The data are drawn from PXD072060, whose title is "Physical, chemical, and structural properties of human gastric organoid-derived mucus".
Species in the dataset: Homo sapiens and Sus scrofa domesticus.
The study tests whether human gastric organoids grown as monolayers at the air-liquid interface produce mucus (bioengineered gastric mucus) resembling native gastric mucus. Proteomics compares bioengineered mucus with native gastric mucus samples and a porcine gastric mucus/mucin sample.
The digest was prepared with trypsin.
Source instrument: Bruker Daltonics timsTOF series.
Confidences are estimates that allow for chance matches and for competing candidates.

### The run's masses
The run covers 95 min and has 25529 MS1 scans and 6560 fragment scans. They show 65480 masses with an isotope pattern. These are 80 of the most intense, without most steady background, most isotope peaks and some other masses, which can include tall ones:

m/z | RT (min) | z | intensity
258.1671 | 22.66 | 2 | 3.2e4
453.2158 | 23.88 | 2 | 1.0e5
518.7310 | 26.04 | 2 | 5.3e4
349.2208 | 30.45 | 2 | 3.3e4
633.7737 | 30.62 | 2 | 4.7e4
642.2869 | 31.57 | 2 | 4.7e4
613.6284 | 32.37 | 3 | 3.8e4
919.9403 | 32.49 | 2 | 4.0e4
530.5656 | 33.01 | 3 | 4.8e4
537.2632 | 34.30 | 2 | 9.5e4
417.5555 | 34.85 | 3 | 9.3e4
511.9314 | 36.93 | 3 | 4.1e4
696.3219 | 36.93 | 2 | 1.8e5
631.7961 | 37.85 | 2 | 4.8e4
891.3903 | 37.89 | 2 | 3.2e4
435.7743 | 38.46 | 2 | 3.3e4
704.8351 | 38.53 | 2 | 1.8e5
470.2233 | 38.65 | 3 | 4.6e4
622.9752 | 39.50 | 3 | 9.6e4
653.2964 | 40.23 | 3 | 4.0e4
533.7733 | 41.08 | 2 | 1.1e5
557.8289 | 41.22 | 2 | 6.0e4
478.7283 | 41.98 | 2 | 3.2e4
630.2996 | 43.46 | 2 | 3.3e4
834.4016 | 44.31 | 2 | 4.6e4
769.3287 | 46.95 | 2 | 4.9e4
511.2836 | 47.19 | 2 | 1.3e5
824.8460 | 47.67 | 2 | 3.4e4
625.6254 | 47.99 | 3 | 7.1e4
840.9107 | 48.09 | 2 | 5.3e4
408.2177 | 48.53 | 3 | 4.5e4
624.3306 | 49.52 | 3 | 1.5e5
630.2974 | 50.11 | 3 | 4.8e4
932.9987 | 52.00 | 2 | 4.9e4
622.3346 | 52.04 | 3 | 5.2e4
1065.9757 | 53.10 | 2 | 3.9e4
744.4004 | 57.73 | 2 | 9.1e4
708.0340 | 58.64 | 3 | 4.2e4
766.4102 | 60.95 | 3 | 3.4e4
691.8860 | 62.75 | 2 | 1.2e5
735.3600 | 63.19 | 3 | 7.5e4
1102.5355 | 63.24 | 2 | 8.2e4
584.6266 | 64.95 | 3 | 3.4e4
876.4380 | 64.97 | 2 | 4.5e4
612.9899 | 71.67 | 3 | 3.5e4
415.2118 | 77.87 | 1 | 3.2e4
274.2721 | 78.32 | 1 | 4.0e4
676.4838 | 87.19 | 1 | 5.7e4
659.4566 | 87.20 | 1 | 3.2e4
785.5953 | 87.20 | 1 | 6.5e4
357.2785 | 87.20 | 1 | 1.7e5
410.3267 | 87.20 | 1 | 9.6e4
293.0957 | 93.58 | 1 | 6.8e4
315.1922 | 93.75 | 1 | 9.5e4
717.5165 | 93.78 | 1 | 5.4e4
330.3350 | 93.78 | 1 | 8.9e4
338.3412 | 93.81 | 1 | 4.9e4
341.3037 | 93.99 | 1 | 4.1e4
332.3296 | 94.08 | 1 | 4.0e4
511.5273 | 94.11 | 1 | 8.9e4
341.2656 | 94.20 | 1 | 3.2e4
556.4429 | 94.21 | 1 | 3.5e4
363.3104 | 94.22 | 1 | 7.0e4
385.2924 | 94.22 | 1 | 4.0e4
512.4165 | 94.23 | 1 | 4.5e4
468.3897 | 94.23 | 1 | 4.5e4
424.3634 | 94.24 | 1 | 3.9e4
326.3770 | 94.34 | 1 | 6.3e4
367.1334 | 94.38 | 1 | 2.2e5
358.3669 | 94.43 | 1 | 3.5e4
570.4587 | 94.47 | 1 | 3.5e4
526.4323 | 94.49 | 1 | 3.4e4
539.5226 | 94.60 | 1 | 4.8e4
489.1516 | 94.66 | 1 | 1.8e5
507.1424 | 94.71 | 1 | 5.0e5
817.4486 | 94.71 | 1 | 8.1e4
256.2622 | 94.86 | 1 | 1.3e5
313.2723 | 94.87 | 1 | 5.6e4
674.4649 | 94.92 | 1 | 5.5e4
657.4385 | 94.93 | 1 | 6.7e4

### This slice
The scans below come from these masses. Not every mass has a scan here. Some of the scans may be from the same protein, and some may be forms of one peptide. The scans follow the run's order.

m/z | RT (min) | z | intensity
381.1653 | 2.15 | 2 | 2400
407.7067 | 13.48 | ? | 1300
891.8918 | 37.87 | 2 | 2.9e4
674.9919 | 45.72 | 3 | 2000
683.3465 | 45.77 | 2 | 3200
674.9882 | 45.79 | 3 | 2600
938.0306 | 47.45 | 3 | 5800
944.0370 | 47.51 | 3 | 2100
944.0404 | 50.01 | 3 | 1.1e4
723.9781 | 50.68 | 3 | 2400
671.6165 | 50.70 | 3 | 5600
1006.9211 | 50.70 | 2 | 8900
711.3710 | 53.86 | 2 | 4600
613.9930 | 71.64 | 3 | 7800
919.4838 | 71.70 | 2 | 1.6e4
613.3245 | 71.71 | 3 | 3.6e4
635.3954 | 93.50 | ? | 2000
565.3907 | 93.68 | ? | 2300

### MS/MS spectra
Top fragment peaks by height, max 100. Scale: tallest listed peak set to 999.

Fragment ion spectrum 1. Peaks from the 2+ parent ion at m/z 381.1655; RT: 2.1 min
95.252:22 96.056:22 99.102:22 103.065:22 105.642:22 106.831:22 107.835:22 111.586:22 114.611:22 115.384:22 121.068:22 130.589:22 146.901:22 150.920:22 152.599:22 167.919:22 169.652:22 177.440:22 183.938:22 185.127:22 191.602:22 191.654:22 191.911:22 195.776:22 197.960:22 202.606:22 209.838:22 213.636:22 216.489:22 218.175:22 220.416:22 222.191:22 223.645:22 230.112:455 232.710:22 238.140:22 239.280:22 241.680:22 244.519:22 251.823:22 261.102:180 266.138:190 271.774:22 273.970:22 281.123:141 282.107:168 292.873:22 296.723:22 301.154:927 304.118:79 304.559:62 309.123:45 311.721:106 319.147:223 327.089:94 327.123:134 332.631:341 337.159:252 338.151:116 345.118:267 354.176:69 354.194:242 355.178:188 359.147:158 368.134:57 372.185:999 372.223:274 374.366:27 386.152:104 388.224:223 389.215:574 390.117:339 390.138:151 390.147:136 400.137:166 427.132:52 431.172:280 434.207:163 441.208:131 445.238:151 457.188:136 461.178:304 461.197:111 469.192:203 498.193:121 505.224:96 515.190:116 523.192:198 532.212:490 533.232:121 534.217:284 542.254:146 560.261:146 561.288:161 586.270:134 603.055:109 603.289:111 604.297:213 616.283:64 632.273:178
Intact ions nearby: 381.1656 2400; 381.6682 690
Annotation: 390.147 y(3); 461.178 y(4); 230.112 b(2); 301.154 b(3); 372.185 b(4); 532.212 b(5); 354.176 b(4)-H2O; 515.190 b(5)-NH3
Top candidate: TQAAC(cam)PN (70%)

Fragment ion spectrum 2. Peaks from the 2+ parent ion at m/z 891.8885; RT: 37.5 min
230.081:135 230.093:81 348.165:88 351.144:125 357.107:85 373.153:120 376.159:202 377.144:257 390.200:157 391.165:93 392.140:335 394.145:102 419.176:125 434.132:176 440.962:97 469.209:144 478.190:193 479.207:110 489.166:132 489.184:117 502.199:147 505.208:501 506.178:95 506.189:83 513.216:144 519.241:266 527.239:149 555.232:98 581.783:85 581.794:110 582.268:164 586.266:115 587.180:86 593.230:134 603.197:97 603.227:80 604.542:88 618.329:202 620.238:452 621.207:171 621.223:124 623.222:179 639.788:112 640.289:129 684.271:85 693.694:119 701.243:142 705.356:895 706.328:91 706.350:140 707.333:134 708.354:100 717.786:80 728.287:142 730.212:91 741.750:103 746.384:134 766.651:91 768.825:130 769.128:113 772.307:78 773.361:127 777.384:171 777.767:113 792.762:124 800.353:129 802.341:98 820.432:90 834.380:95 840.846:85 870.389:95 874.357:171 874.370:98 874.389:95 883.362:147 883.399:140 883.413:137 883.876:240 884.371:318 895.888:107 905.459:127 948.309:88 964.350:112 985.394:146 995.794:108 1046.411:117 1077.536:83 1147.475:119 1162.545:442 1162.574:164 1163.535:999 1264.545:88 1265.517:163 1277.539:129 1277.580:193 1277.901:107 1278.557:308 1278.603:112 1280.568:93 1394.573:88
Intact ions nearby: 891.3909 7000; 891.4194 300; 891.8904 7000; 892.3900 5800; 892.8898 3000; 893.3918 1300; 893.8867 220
Annotation: 390.200 y(3); 519.241 y(4); 905.459 y(8); 1162.545 y(10); 581.783 y(10)++; 1277.580 y(11); 230.081 b(2); 377.144 b(3); 506.189 b(4); 621.207 b(5); 768.825 y(13)-NH3++; 489.166 b(4)-NH3; 603.197 b(5)-H2O; 701.243 b(6)-NH3; 948.309 b(8)-NH3; 883.362 precursor-NH3++
Top candidate: NN(deam)FEDPC(cam)SLSVENEK (70%) / N(deam)NFEDPC(cam)SLSVENEK (15%)

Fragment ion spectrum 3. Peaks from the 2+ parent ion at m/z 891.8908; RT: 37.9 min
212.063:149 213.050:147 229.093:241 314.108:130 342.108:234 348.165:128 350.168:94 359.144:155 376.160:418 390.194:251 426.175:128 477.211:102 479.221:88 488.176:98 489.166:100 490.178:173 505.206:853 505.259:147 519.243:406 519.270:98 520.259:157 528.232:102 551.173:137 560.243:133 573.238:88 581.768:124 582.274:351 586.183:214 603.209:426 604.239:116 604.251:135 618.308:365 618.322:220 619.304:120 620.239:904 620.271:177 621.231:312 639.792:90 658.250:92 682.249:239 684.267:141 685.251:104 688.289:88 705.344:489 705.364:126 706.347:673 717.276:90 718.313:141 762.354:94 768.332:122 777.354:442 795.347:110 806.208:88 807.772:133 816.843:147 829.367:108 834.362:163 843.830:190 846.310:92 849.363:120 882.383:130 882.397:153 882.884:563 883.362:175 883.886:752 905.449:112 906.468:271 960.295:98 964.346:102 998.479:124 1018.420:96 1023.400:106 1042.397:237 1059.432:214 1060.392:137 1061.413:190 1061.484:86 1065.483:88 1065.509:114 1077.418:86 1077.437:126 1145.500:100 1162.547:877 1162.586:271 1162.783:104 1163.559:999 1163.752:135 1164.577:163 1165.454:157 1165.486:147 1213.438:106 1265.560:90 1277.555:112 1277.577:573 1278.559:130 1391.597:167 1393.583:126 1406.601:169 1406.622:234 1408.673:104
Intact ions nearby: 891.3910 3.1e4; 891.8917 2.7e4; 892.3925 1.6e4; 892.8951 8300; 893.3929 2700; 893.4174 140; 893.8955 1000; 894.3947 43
Annotation: 390.194 y(3); 519.243 y(4); 618.308 y(5); 705.344 y(6); 905.449 y(8); 1065.483 y(9); 1162.547 y(10); 581.768 y(10)++; 1277.577 y(11); 1406.601 y(12); 777.354 y(13)++; 834.362 y(14)++; 229.093 b(2); 376.160 b(3); 505.206 b(4); 620.239 b(5); 717.276 b(6); 964.346 b(8); 1077.437 b(9); 1145.500 y(10)-NH3; 768.332 y(13)-H2O++; 212.063 b(2)-NH3; 488.176 b(4)-NH3; 603.209 b(5)-NH3; 1059.432 b(9)-H2O; 1060.392 b(9)-NH3; 348.165 a(3); 477.211 a(4); 882.383 precursor-H2O++; 882.884 precursor-NH3++; 582.274 y(10)++ 13C; 706.347 y(6) 13C; 1163.559 y(10) 13C
Top candidate: NNFEDPC(cam)SLSVENEK isolated at M+1 (99%)

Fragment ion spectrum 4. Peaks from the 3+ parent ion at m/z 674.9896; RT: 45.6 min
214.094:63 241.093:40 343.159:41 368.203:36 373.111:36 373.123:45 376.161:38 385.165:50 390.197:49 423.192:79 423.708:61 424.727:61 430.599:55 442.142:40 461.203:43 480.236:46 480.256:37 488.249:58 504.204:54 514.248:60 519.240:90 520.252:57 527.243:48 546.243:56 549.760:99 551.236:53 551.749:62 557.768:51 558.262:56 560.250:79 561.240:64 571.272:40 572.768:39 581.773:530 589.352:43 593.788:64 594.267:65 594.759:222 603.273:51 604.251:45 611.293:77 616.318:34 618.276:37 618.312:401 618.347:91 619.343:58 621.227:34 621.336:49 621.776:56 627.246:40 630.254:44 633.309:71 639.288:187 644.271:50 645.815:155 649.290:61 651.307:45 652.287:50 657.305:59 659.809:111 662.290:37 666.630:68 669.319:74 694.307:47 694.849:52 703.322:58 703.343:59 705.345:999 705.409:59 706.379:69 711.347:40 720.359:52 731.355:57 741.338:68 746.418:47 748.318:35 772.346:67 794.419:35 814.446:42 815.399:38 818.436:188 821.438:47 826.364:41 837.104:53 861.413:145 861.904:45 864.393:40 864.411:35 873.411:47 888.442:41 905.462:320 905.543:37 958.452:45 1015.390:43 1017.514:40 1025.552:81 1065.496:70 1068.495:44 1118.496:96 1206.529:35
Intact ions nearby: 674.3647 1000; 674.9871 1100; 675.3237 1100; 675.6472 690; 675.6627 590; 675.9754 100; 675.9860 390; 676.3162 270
Annotation: 390.197 y(3); 519.240 y(4); 618.312 y(5); 705.345 y(6); 818.436 y(7); 905.462 y(8); 1065.496 y(9); 581.773 y(10)++; 639.288 y(11)++; 861.413 b(7); 958.452 b(8); 1118.496 b(9); 603.273 b(10)++; 659.809 b(11)++; 703.322 b(12)++; 888.442 y(8)-NH3; 572.768 y(10)-H2O++; 551.236 b(9)-NH3++; 594.267 b(10)-H2O++; 594.759 b(10)-NH3++; 651.307 b(11)-NH3++; 694.307 b(12)-H2O++; 669.319 precursor-NH3+++; 376.161 internal NNF
Top candidate: IKNNFEDPC(cam)SLSVENEK (99%)

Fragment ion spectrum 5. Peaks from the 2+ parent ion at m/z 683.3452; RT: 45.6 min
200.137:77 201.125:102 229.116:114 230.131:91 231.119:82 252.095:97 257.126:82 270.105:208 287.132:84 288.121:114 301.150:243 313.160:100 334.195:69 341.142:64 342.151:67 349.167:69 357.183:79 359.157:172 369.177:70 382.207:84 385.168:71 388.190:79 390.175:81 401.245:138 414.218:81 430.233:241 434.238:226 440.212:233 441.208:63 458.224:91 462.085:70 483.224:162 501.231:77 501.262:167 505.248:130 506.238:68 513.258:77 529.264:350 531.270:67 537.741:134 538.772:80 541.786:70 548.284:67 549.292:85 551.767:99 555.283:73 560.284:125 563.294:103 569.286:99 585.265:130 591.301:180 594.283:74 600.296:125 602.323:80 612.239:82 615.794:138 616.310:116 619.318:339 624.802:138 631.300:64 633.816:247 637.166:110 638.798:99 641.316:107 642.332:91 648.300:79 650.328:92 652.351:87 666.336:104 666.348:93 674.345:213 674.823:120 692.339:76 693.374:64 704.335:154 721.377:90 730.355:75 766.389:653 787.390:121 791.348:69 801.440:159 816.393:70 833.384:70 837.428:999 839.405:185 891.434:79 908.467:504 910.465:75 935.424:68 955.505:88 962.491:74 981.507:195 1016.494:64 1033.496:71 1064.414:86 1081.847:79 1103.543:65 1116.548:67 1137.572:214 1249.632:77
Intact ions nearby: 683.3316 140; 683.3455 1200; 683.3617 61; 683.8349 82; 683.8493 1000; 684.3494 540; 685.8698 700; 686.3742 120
Annotation: 434.238 y(3); 548.284 y(4); 619.318 y(5); 766.389 y(6); 837.428 y(7); 908.467 y(8); 1137.572 y(11); 569.286 y(11)++; 633.816 y(12)++; 229.116 b(2); 458.224 b(5); 529.264 b(6); 600.296 b(7); 1033.496 b(11); 891.434 y(8)-NH3; 962.491 y(9)-NH3; 560.284 y(11)-H2O++; 624.802 y(12)-H2O++; 369.177 b(4)-H2O; 440.212 b(5)-H2O; 201.125 a(2); 430.233 a(5); 674.345 precursor-H2O++; 674.823 precursor-NH3++; 288.121 internal EGT; 301.150 internal GTAA; 359.157 internal EGTA
Top candidate: VEGTAAAFANTWK (99%)

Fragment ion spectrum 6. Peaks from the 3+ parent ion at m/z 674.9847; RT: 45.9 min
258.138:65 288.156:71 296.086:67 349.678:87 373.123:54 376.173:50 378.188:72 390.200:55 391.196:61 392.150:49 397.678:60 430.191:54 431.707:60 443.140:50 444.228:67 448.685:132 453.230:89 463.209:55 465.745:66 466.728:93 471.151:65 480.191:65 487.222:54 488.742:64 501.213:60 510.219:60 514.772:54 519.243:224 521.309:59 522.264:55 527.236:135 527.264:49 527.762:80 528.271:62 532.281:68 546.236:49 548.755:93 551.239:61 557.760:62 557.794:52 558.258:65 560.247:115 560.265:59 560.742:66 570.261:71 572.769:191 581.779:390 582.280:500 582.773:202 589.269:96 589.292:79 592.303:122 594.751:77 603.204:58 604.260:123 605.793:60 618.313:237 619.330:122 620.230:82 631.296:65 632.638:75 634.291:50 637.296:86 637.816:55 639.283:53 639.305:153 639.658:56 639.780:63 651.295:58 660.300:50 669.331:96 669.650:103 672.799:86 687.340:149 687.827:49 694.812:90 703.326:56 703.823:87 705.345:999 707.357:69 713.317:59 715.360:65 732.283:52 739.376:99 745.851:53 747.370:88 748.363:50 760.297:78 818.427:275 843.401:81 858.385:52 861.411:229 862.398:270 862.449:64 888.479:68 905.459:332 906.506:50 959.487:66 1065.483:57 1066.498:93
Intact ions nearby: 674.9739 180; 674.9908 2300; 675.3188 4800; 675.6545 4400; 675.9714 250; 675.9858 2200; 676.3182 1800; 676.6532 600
Same precursor as scan 4 and at about the same time. Shared peaks include scan 4's y(4), y(5), y(6), y(7), y(8), y(9), y(10)++ and y(11)++.
Annotation: 390.200 y(3); 519.243 y(4); 618.313 y(5); 705.345 y(6); 818.427 y(7); 905.459 y(8); 453.230 y(8)++; 1065.483 y(9); 581.779 y(10)++; 639.283 y(11)++; 637.296 y(16)+++; 861.411 b(7); 703.326 b(12)++; 687.340 y(6)-H2O; 444.228 y(8)-H2O++; 572.769 y(10)-H2O++; 843.401 b(7)-H2O; 551.239 b(9)-NH3++; 594.751 b(10)-NH3++; 651.295 b(11)-NH3++; 694.812 b(12)-NH3++; 288.156 internal SLS; 430.191 internal SVEN; 582.280 y(10)++ 13C; 639.780 y(11)++ 13C; 703.823 b(12)++ 13C
Top candidate: IKNNFEDPC(cam)SLSVENEK (99%)

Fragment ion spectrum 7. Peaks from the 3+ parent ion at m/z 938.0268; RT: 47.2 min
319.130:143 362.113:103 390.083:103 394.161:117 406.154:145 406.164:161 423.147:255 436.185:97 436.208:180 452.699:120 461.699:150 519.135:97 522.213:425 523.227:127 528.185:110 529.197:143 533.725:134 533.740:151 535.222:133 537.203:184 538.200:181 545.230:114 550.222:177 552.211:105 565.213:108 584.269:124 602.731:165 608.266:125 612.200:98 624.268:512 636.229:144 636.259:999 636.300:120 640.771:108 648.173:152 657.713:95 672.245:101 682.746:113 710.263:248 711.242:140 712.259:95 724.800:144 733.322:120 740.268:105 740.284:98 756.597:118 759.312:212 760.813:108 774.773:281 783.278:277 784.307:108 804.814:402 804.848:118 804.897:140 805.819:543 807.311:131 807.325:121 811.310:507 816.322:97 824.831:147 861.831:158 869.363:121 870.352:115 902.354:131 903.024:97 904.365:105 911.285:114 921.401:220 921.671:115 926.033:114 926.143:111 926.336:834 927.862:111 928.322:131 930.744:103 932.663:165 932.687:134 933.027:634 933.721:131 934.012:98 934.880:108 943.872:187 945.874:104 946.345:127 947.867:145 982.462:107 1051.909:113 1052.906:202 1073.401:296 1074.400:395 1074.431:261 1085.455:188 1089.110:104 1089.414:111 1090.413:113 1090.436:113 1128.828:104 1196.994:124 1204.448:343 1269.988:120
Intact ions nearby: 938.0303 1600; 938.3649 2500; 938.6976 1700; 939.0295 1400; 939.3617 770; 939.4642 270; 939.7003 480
Annotation: 436.185 y(3); 550.222 y(4); 710.263 y(5); 811.310 y(6); 406.154 y(6)++; 926.336 y(7); 1073.401 y(8); 537.203 y(8)++; 1204.448 y(9); 602.731 y(9)++; 682.746 y(10)++; 783.278 y(12)++; 946.345 y(14)++; 423.147 b(4); 522.213 b(5); 636.259 b(6); 733.322 b(7); 921.401 b(9); 624.268 b(11)++; 724.800 b(13)++; 804.814 b(14)++; 943.872 b(16)++; 1051.909 b(18)++; 774.773 y(12)-NH3++; 904.365 b(9)-NH3; 533.725 b(10)-H2O++; 861.831 b(15)-NH3++; 934.880 b(16)-H2O++; 608.266 a(6); 362.113 internal SNC(cam); 1074.400 y(8) 13C
Top candidate: C(pyrocam)HAAVNPSTYYSNC(cam)MFDTC(cam)NC(cam)EK (70%)

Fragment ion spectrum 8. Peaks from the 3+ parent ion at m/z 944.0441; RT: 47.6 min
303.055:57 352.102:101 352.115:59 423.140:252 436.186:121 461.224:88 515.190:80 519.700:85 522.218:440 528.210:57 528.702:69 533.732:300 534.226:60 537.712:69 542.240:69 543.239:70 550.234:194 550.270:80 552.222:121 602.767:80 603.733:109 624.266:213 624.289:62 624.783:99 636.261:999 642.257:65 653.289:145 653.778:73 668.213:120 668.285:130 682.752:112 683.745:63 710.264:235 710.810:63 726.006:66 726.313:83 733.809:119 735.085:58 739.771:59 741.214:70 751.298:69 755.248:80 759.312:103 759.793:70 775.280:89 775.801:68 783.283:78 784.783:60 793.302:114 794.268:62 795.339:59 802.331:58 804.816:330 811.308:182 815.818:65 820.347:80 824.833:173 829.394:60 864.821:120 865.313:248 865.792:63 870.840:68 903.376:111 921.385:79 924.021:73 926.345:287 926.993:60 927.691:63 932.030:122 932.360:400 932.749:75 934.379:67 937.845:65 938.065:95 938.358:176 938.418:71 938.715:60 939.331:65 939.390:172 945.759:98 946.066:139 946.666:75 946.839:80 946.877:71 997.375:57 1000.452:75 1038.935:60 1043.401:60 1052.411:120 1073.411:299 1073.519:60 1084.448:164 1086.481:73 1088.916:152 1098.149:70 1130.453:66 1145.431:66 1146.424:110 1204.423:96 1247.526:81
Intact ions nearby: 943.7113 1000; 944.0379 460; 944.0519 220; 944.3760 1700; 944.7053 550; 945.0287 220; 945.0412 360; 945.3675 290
Annotation: 436.186 y(3); 550.234 y(4); 710.264 y(5); 811.308 y(6); 926.345 y(7); 1073.411 y(8); 1204.423 y(9); 682.752 y(10)++; 739.771 y(11)++; 783.283 y(12)++; 864.821 y(13)++; 1088.916 y(17)++; 653.289 b(6); 938.418 b(9); 793.302 y(6)-H2O; 794.268 y(6)-NH3; 528.210 y(8)-H2O++; 528.702 y(8)-NH3++; 937.845 y(14)-NH3++; 636.261 b(6)-NH3; 820.347 b(8)-NH3; 921.385 b(9)-NH3; 1084.448 b(10)-NH3; 542.240 b(10)-H2O++; 1247.526 b(11)-NH3; 624.266 b(11)-NH3++; 804.816 b(14)-NH3++
Top candidate: C(cam)HAAVNPSTYYSNC(cam)MFDTC(cam)NC(cam)EK isolated at M+1 (90%) / C(cam)HAAVNPSTYYSN(deam)C(cam)MFDTC(cam)NC(cam)EK (5%)

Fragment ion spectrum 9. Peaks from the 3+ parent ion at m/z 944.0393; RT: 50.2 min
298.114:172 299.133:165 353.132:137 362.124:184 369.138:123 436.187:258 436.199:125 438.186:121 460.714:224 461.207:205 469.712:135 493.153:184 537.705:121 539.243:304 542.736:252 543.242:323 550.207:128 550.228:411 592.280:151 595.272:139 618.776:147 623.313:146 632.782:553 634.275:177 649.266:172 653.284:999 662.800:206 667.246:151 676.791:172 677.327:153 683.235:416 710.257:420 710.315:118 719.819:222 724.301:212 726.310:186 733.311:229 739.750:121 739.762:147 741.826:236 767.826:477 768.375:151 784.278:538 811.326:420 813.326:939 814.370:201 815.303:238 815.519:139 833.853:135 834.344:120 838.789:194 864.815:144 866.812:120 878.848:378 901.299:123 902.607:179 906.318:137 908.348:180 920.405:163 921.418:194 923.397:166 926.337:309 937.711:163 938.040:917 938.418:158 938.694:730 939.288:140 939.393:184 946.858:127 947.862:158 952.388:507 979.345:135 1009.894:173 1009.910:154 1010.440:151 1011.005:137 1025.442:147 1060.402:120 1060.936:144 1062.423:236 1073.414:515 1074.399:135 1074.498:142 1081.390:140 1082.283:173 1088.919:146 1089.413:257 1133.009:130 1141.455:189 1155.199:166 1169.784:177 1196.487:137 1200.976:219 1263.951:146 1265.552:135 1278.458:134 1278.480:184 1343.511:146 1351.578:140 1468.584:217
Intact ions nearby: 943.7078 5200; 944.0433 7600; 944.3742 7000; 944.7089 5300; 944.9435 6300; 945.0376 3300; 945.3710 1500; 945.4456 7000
Annotation: 436.187 y(3); 550.228 y(4); 710.257 y(5); 926.337 y(7); 1073.414 y(8); 739.762 y(11)++; 864.815 y(13)++; 1088.919 y(17)++; 369.138 b(3); 539.243 b(5); 653.284 b(6); 938.418 b(9); 469.712 b(9)++; 632.782 b(11)++; 1351.578 b(12); 733.311 b(13)++; 813.326 b(14)++; 878.848 b(15)++; 952.388 b(16)++; 1009.894 b(17)++; 1060.402 b(18)++; 920.405 b(9)-H2O; 460.714 b(9)-H2O++; 461.207 b(9)-NH3++; 542.736 b(10)-NH3++; 724.301 b(13)-H2O++; 937.711 precursor-H2O+++; 938.040 precursor-NH3+++; 493.153 internal SNC(cam)M; 543.242 b(10)-NH3++ 13C; 1089.413 y(17)++ 13C
Top candidate: C(cam)HAAVNPSTYYSNC(cam)MFDTC(cam)NC(cam)EK isolated at M+1 (99%)

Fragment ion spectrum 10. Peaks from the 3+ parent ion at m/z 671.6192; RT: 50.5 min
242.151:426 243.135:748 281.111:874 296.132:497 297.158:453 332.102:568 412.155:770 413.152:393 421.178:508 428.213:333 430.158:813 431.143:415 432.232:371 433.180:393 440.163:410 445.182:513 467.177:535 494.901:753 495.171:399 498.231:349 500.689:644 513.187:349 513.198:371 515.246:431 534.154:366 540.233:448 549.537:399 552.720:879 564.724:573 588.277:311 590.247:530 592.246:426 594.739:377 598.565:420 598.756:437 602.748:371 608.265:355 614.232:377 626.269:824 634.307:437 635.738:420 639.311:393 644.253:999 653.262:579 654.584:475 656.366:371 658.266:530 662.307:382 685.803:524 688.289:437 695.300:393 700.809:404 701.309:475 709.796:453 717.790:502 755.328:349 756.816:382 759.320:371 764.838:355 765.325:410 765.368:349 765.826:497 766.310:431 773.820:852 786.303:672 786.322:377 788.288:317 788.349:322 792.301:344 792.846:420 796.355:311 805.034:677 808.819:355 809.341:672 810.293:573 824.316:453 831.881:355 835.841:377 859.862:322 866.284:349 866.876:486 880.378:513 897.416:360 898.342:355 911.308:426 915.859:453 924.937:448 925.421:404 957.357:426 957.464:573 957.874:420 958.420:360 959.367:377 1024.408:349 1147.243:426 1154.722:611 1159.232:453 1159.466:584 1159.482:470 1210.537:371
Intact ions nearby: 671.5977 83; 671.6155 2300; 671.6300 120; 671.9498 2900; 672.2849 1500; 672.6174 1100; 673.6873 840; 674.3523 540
Annotation: 281.111 y(2); 467.177 y(4); 296.132 b(3); 513.187 b(5); 626.269 b(6); 786.303 b(7); 957.357 b(9); 552.720 b(10)++; 653.262 b(12)++; 709.796 b(13)++; 773.820 b(14)++; 809.341 b(15)++; 866.876 b(16)++; 495.171 b(5)-H2O; 608.265 b(6)-H2O; 644.253 b(12)-H2O++; 700.809 b(13)-H2O++; 764.838 b(14)-H2O++; 765.325 b(14)-NH3++; 915.859 b(17)-NH3++; 332.102 internal C(cam)GN; 428.213 internal IQAD; 430.158 internal QADD; 433.180 internal GNFN; 445.182 internal LC(cam)GN; 701.309 b(13)-H2O++ 13C; 765.826 b(14)-NH3++ 13C
Top candidate: GHTC(cam)GLC(cam)GNFNSIQADDF (99%)

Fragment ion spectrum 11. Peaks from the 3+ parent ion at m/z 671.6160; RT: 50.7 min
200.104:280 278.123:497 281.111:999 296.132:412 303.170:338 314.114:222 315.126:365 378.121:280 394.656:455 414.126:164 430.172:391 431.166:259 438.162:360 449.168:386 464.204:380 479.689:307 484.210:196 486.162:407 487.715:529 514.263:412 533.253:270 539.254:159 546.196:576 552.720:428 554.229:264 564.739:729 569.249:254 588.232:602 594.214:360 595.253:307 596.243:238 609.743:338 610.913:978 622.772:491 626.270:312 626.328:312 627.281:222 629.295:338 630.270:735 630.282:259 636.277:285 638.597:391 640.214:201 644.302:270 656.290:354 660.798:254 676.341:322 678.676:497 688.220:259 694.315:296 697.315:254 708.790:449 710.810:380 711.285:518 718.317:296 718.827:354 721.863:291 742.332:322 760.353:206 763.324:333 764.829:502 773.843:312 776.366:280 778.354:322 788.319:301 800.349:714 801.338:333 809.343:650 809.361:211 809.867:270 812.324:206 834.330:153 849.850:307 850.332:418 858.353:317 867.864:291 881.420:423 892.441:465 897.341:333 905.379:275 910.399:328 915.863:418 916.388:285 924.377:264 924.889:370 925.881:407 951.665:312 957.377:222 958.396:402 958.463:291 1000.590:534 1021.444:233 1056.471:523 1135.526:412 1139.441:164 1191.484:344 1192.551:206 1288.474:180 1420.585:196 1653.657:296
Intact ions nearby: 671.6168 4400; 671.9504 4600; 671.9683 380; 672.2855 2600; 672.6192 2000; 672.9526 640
The same precursor as scan 10 and at about the same time. Shared peaks include that scan's b(3), b(6), b(9), b(10)++, b(15)++ and y(2).
Annotation: 281.111 y(2); 1056.471 y(9); 296.132 b(3); 626.270 b(6); 957.377 b(9); 552.720 b(10)++; 609.743 b(11)++; 773.843 b(14)++; 809.343 b(15)++; 924.377 b(17)++; 449.168 y(4)-H2O; 278.123 b(3)-H2O; 438.162 b(4)-H2O; 1288.474 b(12)-NH3; 764.829 b(14)-H2O++; 800.349 b(15)-H2O++; 858.353 b(16)-NH3++; 915.863 b(17)-NH3++
Top candidate: GHTC(cam)GLC(cam)GNFNSIQADDF (99%)

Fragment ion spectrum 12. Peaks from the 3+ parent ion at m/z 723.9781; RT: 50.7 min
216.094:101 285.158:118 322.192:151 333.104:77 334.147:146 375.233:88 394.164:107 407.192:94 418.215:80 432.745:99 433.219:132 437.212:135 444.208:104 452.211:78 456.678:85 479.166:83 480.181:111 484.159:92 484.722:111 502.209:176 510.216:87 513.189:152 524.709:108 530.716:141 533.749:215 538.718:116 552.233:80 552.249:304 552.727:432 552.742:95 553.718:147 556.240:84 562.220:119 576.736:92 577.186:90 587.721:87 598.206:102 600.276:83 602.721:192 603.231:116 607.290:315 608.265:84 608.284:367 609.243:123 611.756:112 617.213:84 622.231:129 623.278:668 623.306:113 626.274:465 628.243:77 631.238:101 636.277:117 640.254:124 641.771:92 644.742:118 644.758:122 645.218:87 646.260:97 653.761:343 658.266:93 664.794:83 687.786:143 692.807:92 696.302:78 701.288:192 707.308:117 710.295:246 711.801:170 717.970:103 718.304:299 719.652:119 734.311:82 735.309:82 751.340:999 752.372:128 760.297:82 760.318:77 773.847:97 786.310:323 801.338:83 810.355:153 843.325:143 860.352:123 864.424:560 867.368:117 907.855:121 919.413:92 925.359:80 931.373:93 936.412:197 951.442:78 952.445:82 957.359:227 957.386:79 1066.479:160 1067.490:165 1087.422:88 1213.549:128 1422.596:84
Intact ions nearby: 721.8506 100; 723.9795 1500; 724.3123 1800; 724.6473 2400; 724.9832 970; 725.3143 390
Relative to scan 10, the neutral mass is about 157.08 Da heavier. The two peak together, so the shorter may have broken off the longer in the ion source. The peaks in common include scan 10's b(5), b(6), b(7), b(9) and b(10)++.
Annotation: 322.192 y(2); 437.212 y(3); 552.249 y(4); 623.278 y(5); 751.340 y(6); 864.424 y(7); 951.442 y(8); 1066.479 y(9); 533.749 y(9)++; 1213.549 y(10); 692.807 y(12)++; 513.189 b(5); 626.274 b(6); 786.310 b(7); 843.325 b(8); 957.359 b(9); 552.727 b(10)++; 653.761 b(12)++; 710.295 b(13)++; 867.368 b(16)++; 734.311 y(6)-NH3; 608.265 b(6)-H2O; 1087.422 b(10)-NH3; 644.742 b(12)-H2O++; 701.288 b(13)-H2O++; 801.338 b(15)-NH3++; 717.970 precursor-H2O+++; 718.304 precursor-NH3+++; 444.208 internal N(deam)SIQ; 952.445 y(8) 13C; 1067.490 y(9) 13C
Top candidate: GHTC(cam)GLC(cam)GNFN(deam)SIQADDFR (90%)

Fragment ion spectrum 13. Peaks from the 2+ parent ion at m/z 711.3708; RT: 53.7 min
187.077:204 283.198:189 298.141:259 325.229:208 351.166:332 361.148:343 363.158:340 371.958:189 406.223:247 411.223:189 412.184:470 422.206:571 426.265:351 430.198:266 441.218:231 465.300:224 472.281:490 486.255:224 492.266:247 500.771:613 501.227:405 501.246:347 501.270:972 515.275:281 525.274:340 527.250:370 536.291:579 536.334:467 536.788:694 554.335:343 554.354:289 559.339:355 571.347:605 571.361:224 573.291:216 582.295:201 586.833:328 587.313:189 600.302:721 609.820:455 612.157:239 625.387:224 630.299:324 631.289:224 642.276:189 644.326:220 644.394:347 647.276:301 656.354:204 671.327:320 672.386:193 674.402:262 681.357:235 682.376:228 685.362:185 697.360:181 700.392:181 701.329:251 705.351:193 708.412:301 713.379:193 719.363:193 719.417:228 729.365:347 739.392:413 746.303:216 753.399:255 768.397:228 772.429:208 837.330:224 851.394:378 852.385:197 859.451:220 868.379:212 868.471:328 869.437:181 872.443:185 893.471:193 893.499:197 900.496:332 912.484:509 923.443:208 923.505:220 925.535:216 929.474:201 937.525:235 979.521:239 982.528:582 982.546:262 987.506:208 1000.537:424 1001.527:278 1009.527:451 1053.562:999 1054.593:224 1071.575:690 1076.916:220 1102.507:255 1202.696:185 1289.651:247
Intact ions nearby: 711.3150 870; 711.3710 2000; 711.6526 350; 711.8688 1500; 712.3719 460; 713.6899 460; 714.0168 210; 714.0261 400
Annotation: 351.166 y(3); 422.206 y(4); 851.394 y(9); 472.281 b(5); 571.347 b(6); 700.392 b(7); 1000.537 b(11); 1071.575 b(12); 682.376 b(7)-H2O; 982.528 b(11)-H2O; 1053.562 b(12)-H2O
Top candidate: TISGLVEGTAAAFAN (85%)

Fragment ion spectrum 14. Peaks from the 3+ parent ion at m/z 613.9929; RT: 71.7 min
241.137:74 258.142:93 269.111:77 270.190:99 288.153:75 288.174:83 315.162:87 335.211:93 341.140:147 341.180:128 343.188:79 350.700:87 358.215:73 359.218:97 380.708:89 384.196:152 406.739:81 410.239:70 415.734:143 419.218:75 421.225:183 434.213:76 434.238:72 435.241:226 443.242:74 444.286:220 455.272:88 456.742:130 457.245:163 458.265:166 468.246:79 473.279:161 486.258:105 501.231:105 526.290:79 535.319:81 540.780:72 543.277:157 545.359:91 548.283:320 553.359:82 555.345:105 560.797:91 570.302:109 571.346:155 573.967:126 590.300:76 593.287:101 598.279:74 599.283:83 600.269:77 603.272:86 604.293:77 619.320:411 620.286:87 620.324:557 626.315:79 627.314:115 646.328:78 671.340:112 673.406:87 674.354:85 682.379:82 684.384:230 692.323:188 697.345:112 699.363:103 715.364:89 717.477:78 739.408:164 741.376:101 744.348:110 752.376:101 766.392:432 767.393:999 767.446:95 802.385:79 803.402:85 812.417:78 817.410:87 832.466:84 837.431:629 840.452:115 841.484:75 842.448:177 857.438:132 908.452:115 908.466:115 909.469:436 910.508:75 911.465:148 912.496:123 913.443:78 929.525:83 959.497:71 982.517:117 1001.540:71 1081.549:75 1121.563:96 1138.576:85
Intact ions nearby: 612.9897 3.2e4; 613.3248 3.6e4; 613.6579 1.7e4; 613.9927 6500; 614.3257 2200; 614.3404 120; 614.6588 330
Annotation: 434.238 y(3); 548.283 y(4); 619.320 y(5); 766.392 y(6); 837.431 y(7); 419.218 y(7)++; 908.466 y(8); 540.780 y(10)++; 571.346 b(6); 803.402 y(16)-NH3++; 341.180 b(4)-H2O; 682.379 b(7)-H2O; 739.408 b(8)-H2O; 840.452 b(9)-H2O; 982.517 b(11)-H2O; 620.324 y(5) 13C; 767.393 y(6) 13C; 909.469 y(8) 13C
Top candidate: TISGLVEGTAAAFANTWK isolated at M+3 (90%)

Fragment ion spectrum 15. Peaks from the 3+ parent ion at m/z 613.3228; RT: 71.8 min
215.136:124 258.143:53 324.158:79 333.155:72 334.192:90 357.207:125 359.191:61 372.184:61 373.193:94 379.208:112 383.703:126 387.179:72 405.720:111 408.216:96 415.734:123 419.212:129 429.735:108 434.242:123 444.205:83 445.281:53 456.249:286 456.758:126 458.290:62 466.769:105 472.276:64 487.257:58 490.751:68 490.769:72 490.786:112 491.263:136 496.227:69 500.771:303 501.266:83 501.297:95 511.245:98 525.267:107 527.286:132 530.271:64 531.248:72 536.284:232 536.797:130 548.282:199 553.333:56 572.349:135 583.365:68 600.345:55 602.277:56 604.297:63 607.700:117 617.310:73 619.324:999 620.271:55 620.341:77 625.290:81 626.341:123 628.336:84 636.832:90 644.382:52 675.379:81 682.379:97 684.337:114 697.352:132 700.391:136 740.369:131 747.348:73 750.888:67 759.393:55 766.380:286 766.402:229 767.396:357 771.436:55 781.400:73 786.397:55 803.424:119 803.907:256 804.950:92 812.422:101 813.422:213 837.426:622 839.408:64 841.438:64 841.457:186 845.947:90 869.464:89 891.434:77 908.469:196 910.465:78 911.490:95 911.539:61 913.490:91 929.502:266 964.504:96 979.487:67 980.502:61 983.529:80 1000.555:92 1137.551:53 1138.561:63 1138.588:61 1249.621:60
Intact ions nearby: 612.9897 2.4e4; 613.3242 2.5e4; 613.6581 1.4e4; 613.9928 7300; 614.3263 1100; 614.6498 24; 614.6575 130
Annotation: 434.242 y(3); 548.282 y(4); 619.324 y(5); 766.380 y(6); 383.703 y(6)++; 837.426 y(7); 419.212 y(7)++; 908.469 y(8); 979.487 y(9); 1137.551 y(11); 215.136 b(2); 359.191 b(4); 472.276 b(5); 700.391 b(7); 929.502 b(10); 530.271 y(4)-H2O; 531.248 y(4)-NH3; 891.434 y(8)-NH3; 625.290 y(12)-NH3++; 759.393 y(15)-H2O++; 553.333 b(6)-H2O; 682.379 b(7)-H2O; 911.490 b(10)-H2O; 258.143 internal ISG; 333.155 internal FAN; 1138.561 y(11) 13C
Top candidate: TISGLVEGTAAAFANTWK isolated at M+1 (99%)

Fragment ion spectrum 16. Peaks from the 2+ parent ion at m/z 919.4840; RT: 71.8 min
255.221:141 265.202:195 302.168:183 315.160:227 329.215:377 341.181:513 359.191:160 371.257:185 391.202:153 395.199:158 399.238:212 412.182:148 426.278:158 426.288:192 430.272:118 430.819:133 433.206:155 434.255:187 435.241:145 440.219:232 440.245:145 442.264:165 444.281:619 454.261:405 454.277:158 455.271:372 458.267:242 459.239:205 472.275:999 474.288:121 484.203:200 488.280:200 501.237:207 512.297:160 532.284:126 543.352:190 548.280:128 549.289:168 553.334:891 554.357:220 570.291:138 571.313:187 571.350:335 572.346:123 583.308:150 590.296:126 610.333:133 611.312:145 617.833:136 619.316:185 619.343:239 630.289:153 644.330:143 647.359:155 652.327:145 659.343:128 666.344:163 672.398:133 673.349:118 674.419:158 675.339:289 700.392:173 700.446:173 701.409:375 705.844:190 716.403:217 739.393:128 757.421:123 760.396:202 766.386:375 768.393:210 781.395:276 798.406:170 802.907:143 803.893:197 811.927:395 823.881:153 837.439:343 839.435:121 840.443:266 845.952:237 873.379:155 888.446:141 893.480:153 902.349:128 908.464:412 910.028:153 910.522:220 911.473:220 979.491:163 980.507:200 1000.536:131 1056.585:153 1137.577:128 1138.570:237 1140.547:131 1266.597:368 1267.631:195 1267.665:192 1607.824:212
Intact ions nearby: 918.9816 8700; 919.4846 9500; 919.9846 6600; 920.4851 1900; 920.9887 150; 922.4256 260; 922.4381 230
Annotation: 548.280 y(4); 619.316 y(5); 766.386 y(6); 837.439 y(7); 908.464 y(8); 979.491 y(9); 1137.577 y(11); 1266.597 y(12); 768.393 y(15)++; 811.927 y(16)++; 302.168 b(3); 359.191 b(4); 472.275 b(5); 571.350 b(6); 700.392 b(7); 757.421 b(8); 1000.536 b(11); 802.907 y(16)-H2O++; 341.181 b(4)-H2O; 454.261 b(5)-H2O; 553.334 b(6)-H2O; 739.393 b(8)-H2O; 840.443 b(9)-H2O; 911.473 b(10)-H2O; 444.281 a(5); 543.352 a(6); 549.289 y(4) 13C
Top candidate: TISGLVEGTAAAFANTWK isolated at M+1 (99%)

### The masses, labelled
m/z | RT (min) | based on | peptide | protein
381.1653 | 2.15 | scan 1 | TQAAC(cam)PN (uncertain) | Mucin-5AC (A0A4X1UH20), if the peptide is right
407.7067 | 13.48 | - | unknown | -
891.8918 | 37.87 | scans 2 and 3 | NNFEDPC(cam)SLSVENEK isolated at M+1 | Mucin-5AC (A0A4X1UH20)
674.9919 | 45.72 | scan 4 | IKNNFEDPC(cam)SLSVENEK | Mucin-5AC (A0A4X1UH20)
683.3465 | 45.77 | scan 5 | VEGTAAAFANTWK | Mucin-5AC (A0A4X1UH20)
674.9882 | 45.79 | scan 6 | IKNNFEDPC(cam)SLSVENEK | Mucin-5AC (A0A4X1UH20)
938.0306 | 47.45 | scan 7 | C(pyrocam)HAAVNPSTYYSNC(cam)MFDTC(cam)NC(cam)EK (uncertain) | Mucin-5AC (A0A4X1UH20), if the peptide is right
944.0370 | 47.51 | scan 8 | C(cam)HAAVNPSTYYSNC(cam)MFDTC(cam)NC(cam)EK isolated at M+1 | Mucin-5AC (A0A4X1UH20)
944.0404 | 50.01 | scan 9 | C(cam)HAAVNPSTYYSNC(cam)MFDTC(cam)NC(cam)EK isolated at M+1 | Mucin-5AC (A0A4X1UH20)
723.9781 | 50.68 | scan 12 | GHTC(cam)GLC(cam)GNFN(deam)SIQADDFR | Mucin-5AC (A0A4X1UH20)
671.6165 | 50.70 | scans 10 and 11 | GHTC(cam)GLC(cam)GNFNSIQADDF | Mucin-5AC (A0A4X1UH20)
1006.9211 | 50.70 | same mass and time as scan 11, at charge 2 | GHTC(cam)GLC(cam)GNFNSIQADDF | Mucin-5AC (A0A4X1UH20)
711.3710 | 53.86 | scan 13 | TISGLVEGTAAAFAN | Mucin-5AC (A0A4X1UH20)
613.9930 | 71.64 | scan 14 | TISGLVEGTAAAFANTWK isolated at M+3 | Mucin-5AC (A0A4X1UH20)
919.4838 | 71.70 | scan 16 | TISGLVEGTAAAFANTWK isolated at M+1 | Mucin-5AC (A0A4X1UH20)
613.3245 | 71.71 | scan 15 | TISGLVEGTAAAFANTWK isolated at M+1 | Mucin-5AC (A0A4X1UH20)
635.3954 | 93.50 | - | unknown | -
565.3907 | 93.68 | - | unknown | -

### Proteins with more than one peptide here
- Scans 2, 3, 4, 5, 6, 8, 9, 10, 11, 12, 13, 14, 15 and 16: 8 peptides of Mucin-5AC (A0A4X1UH20, Sus scrofa). These scans cover residues 546-582, 590-606 and 625-647 of its 3404 residues. Scans 1 and 7 may belong here too.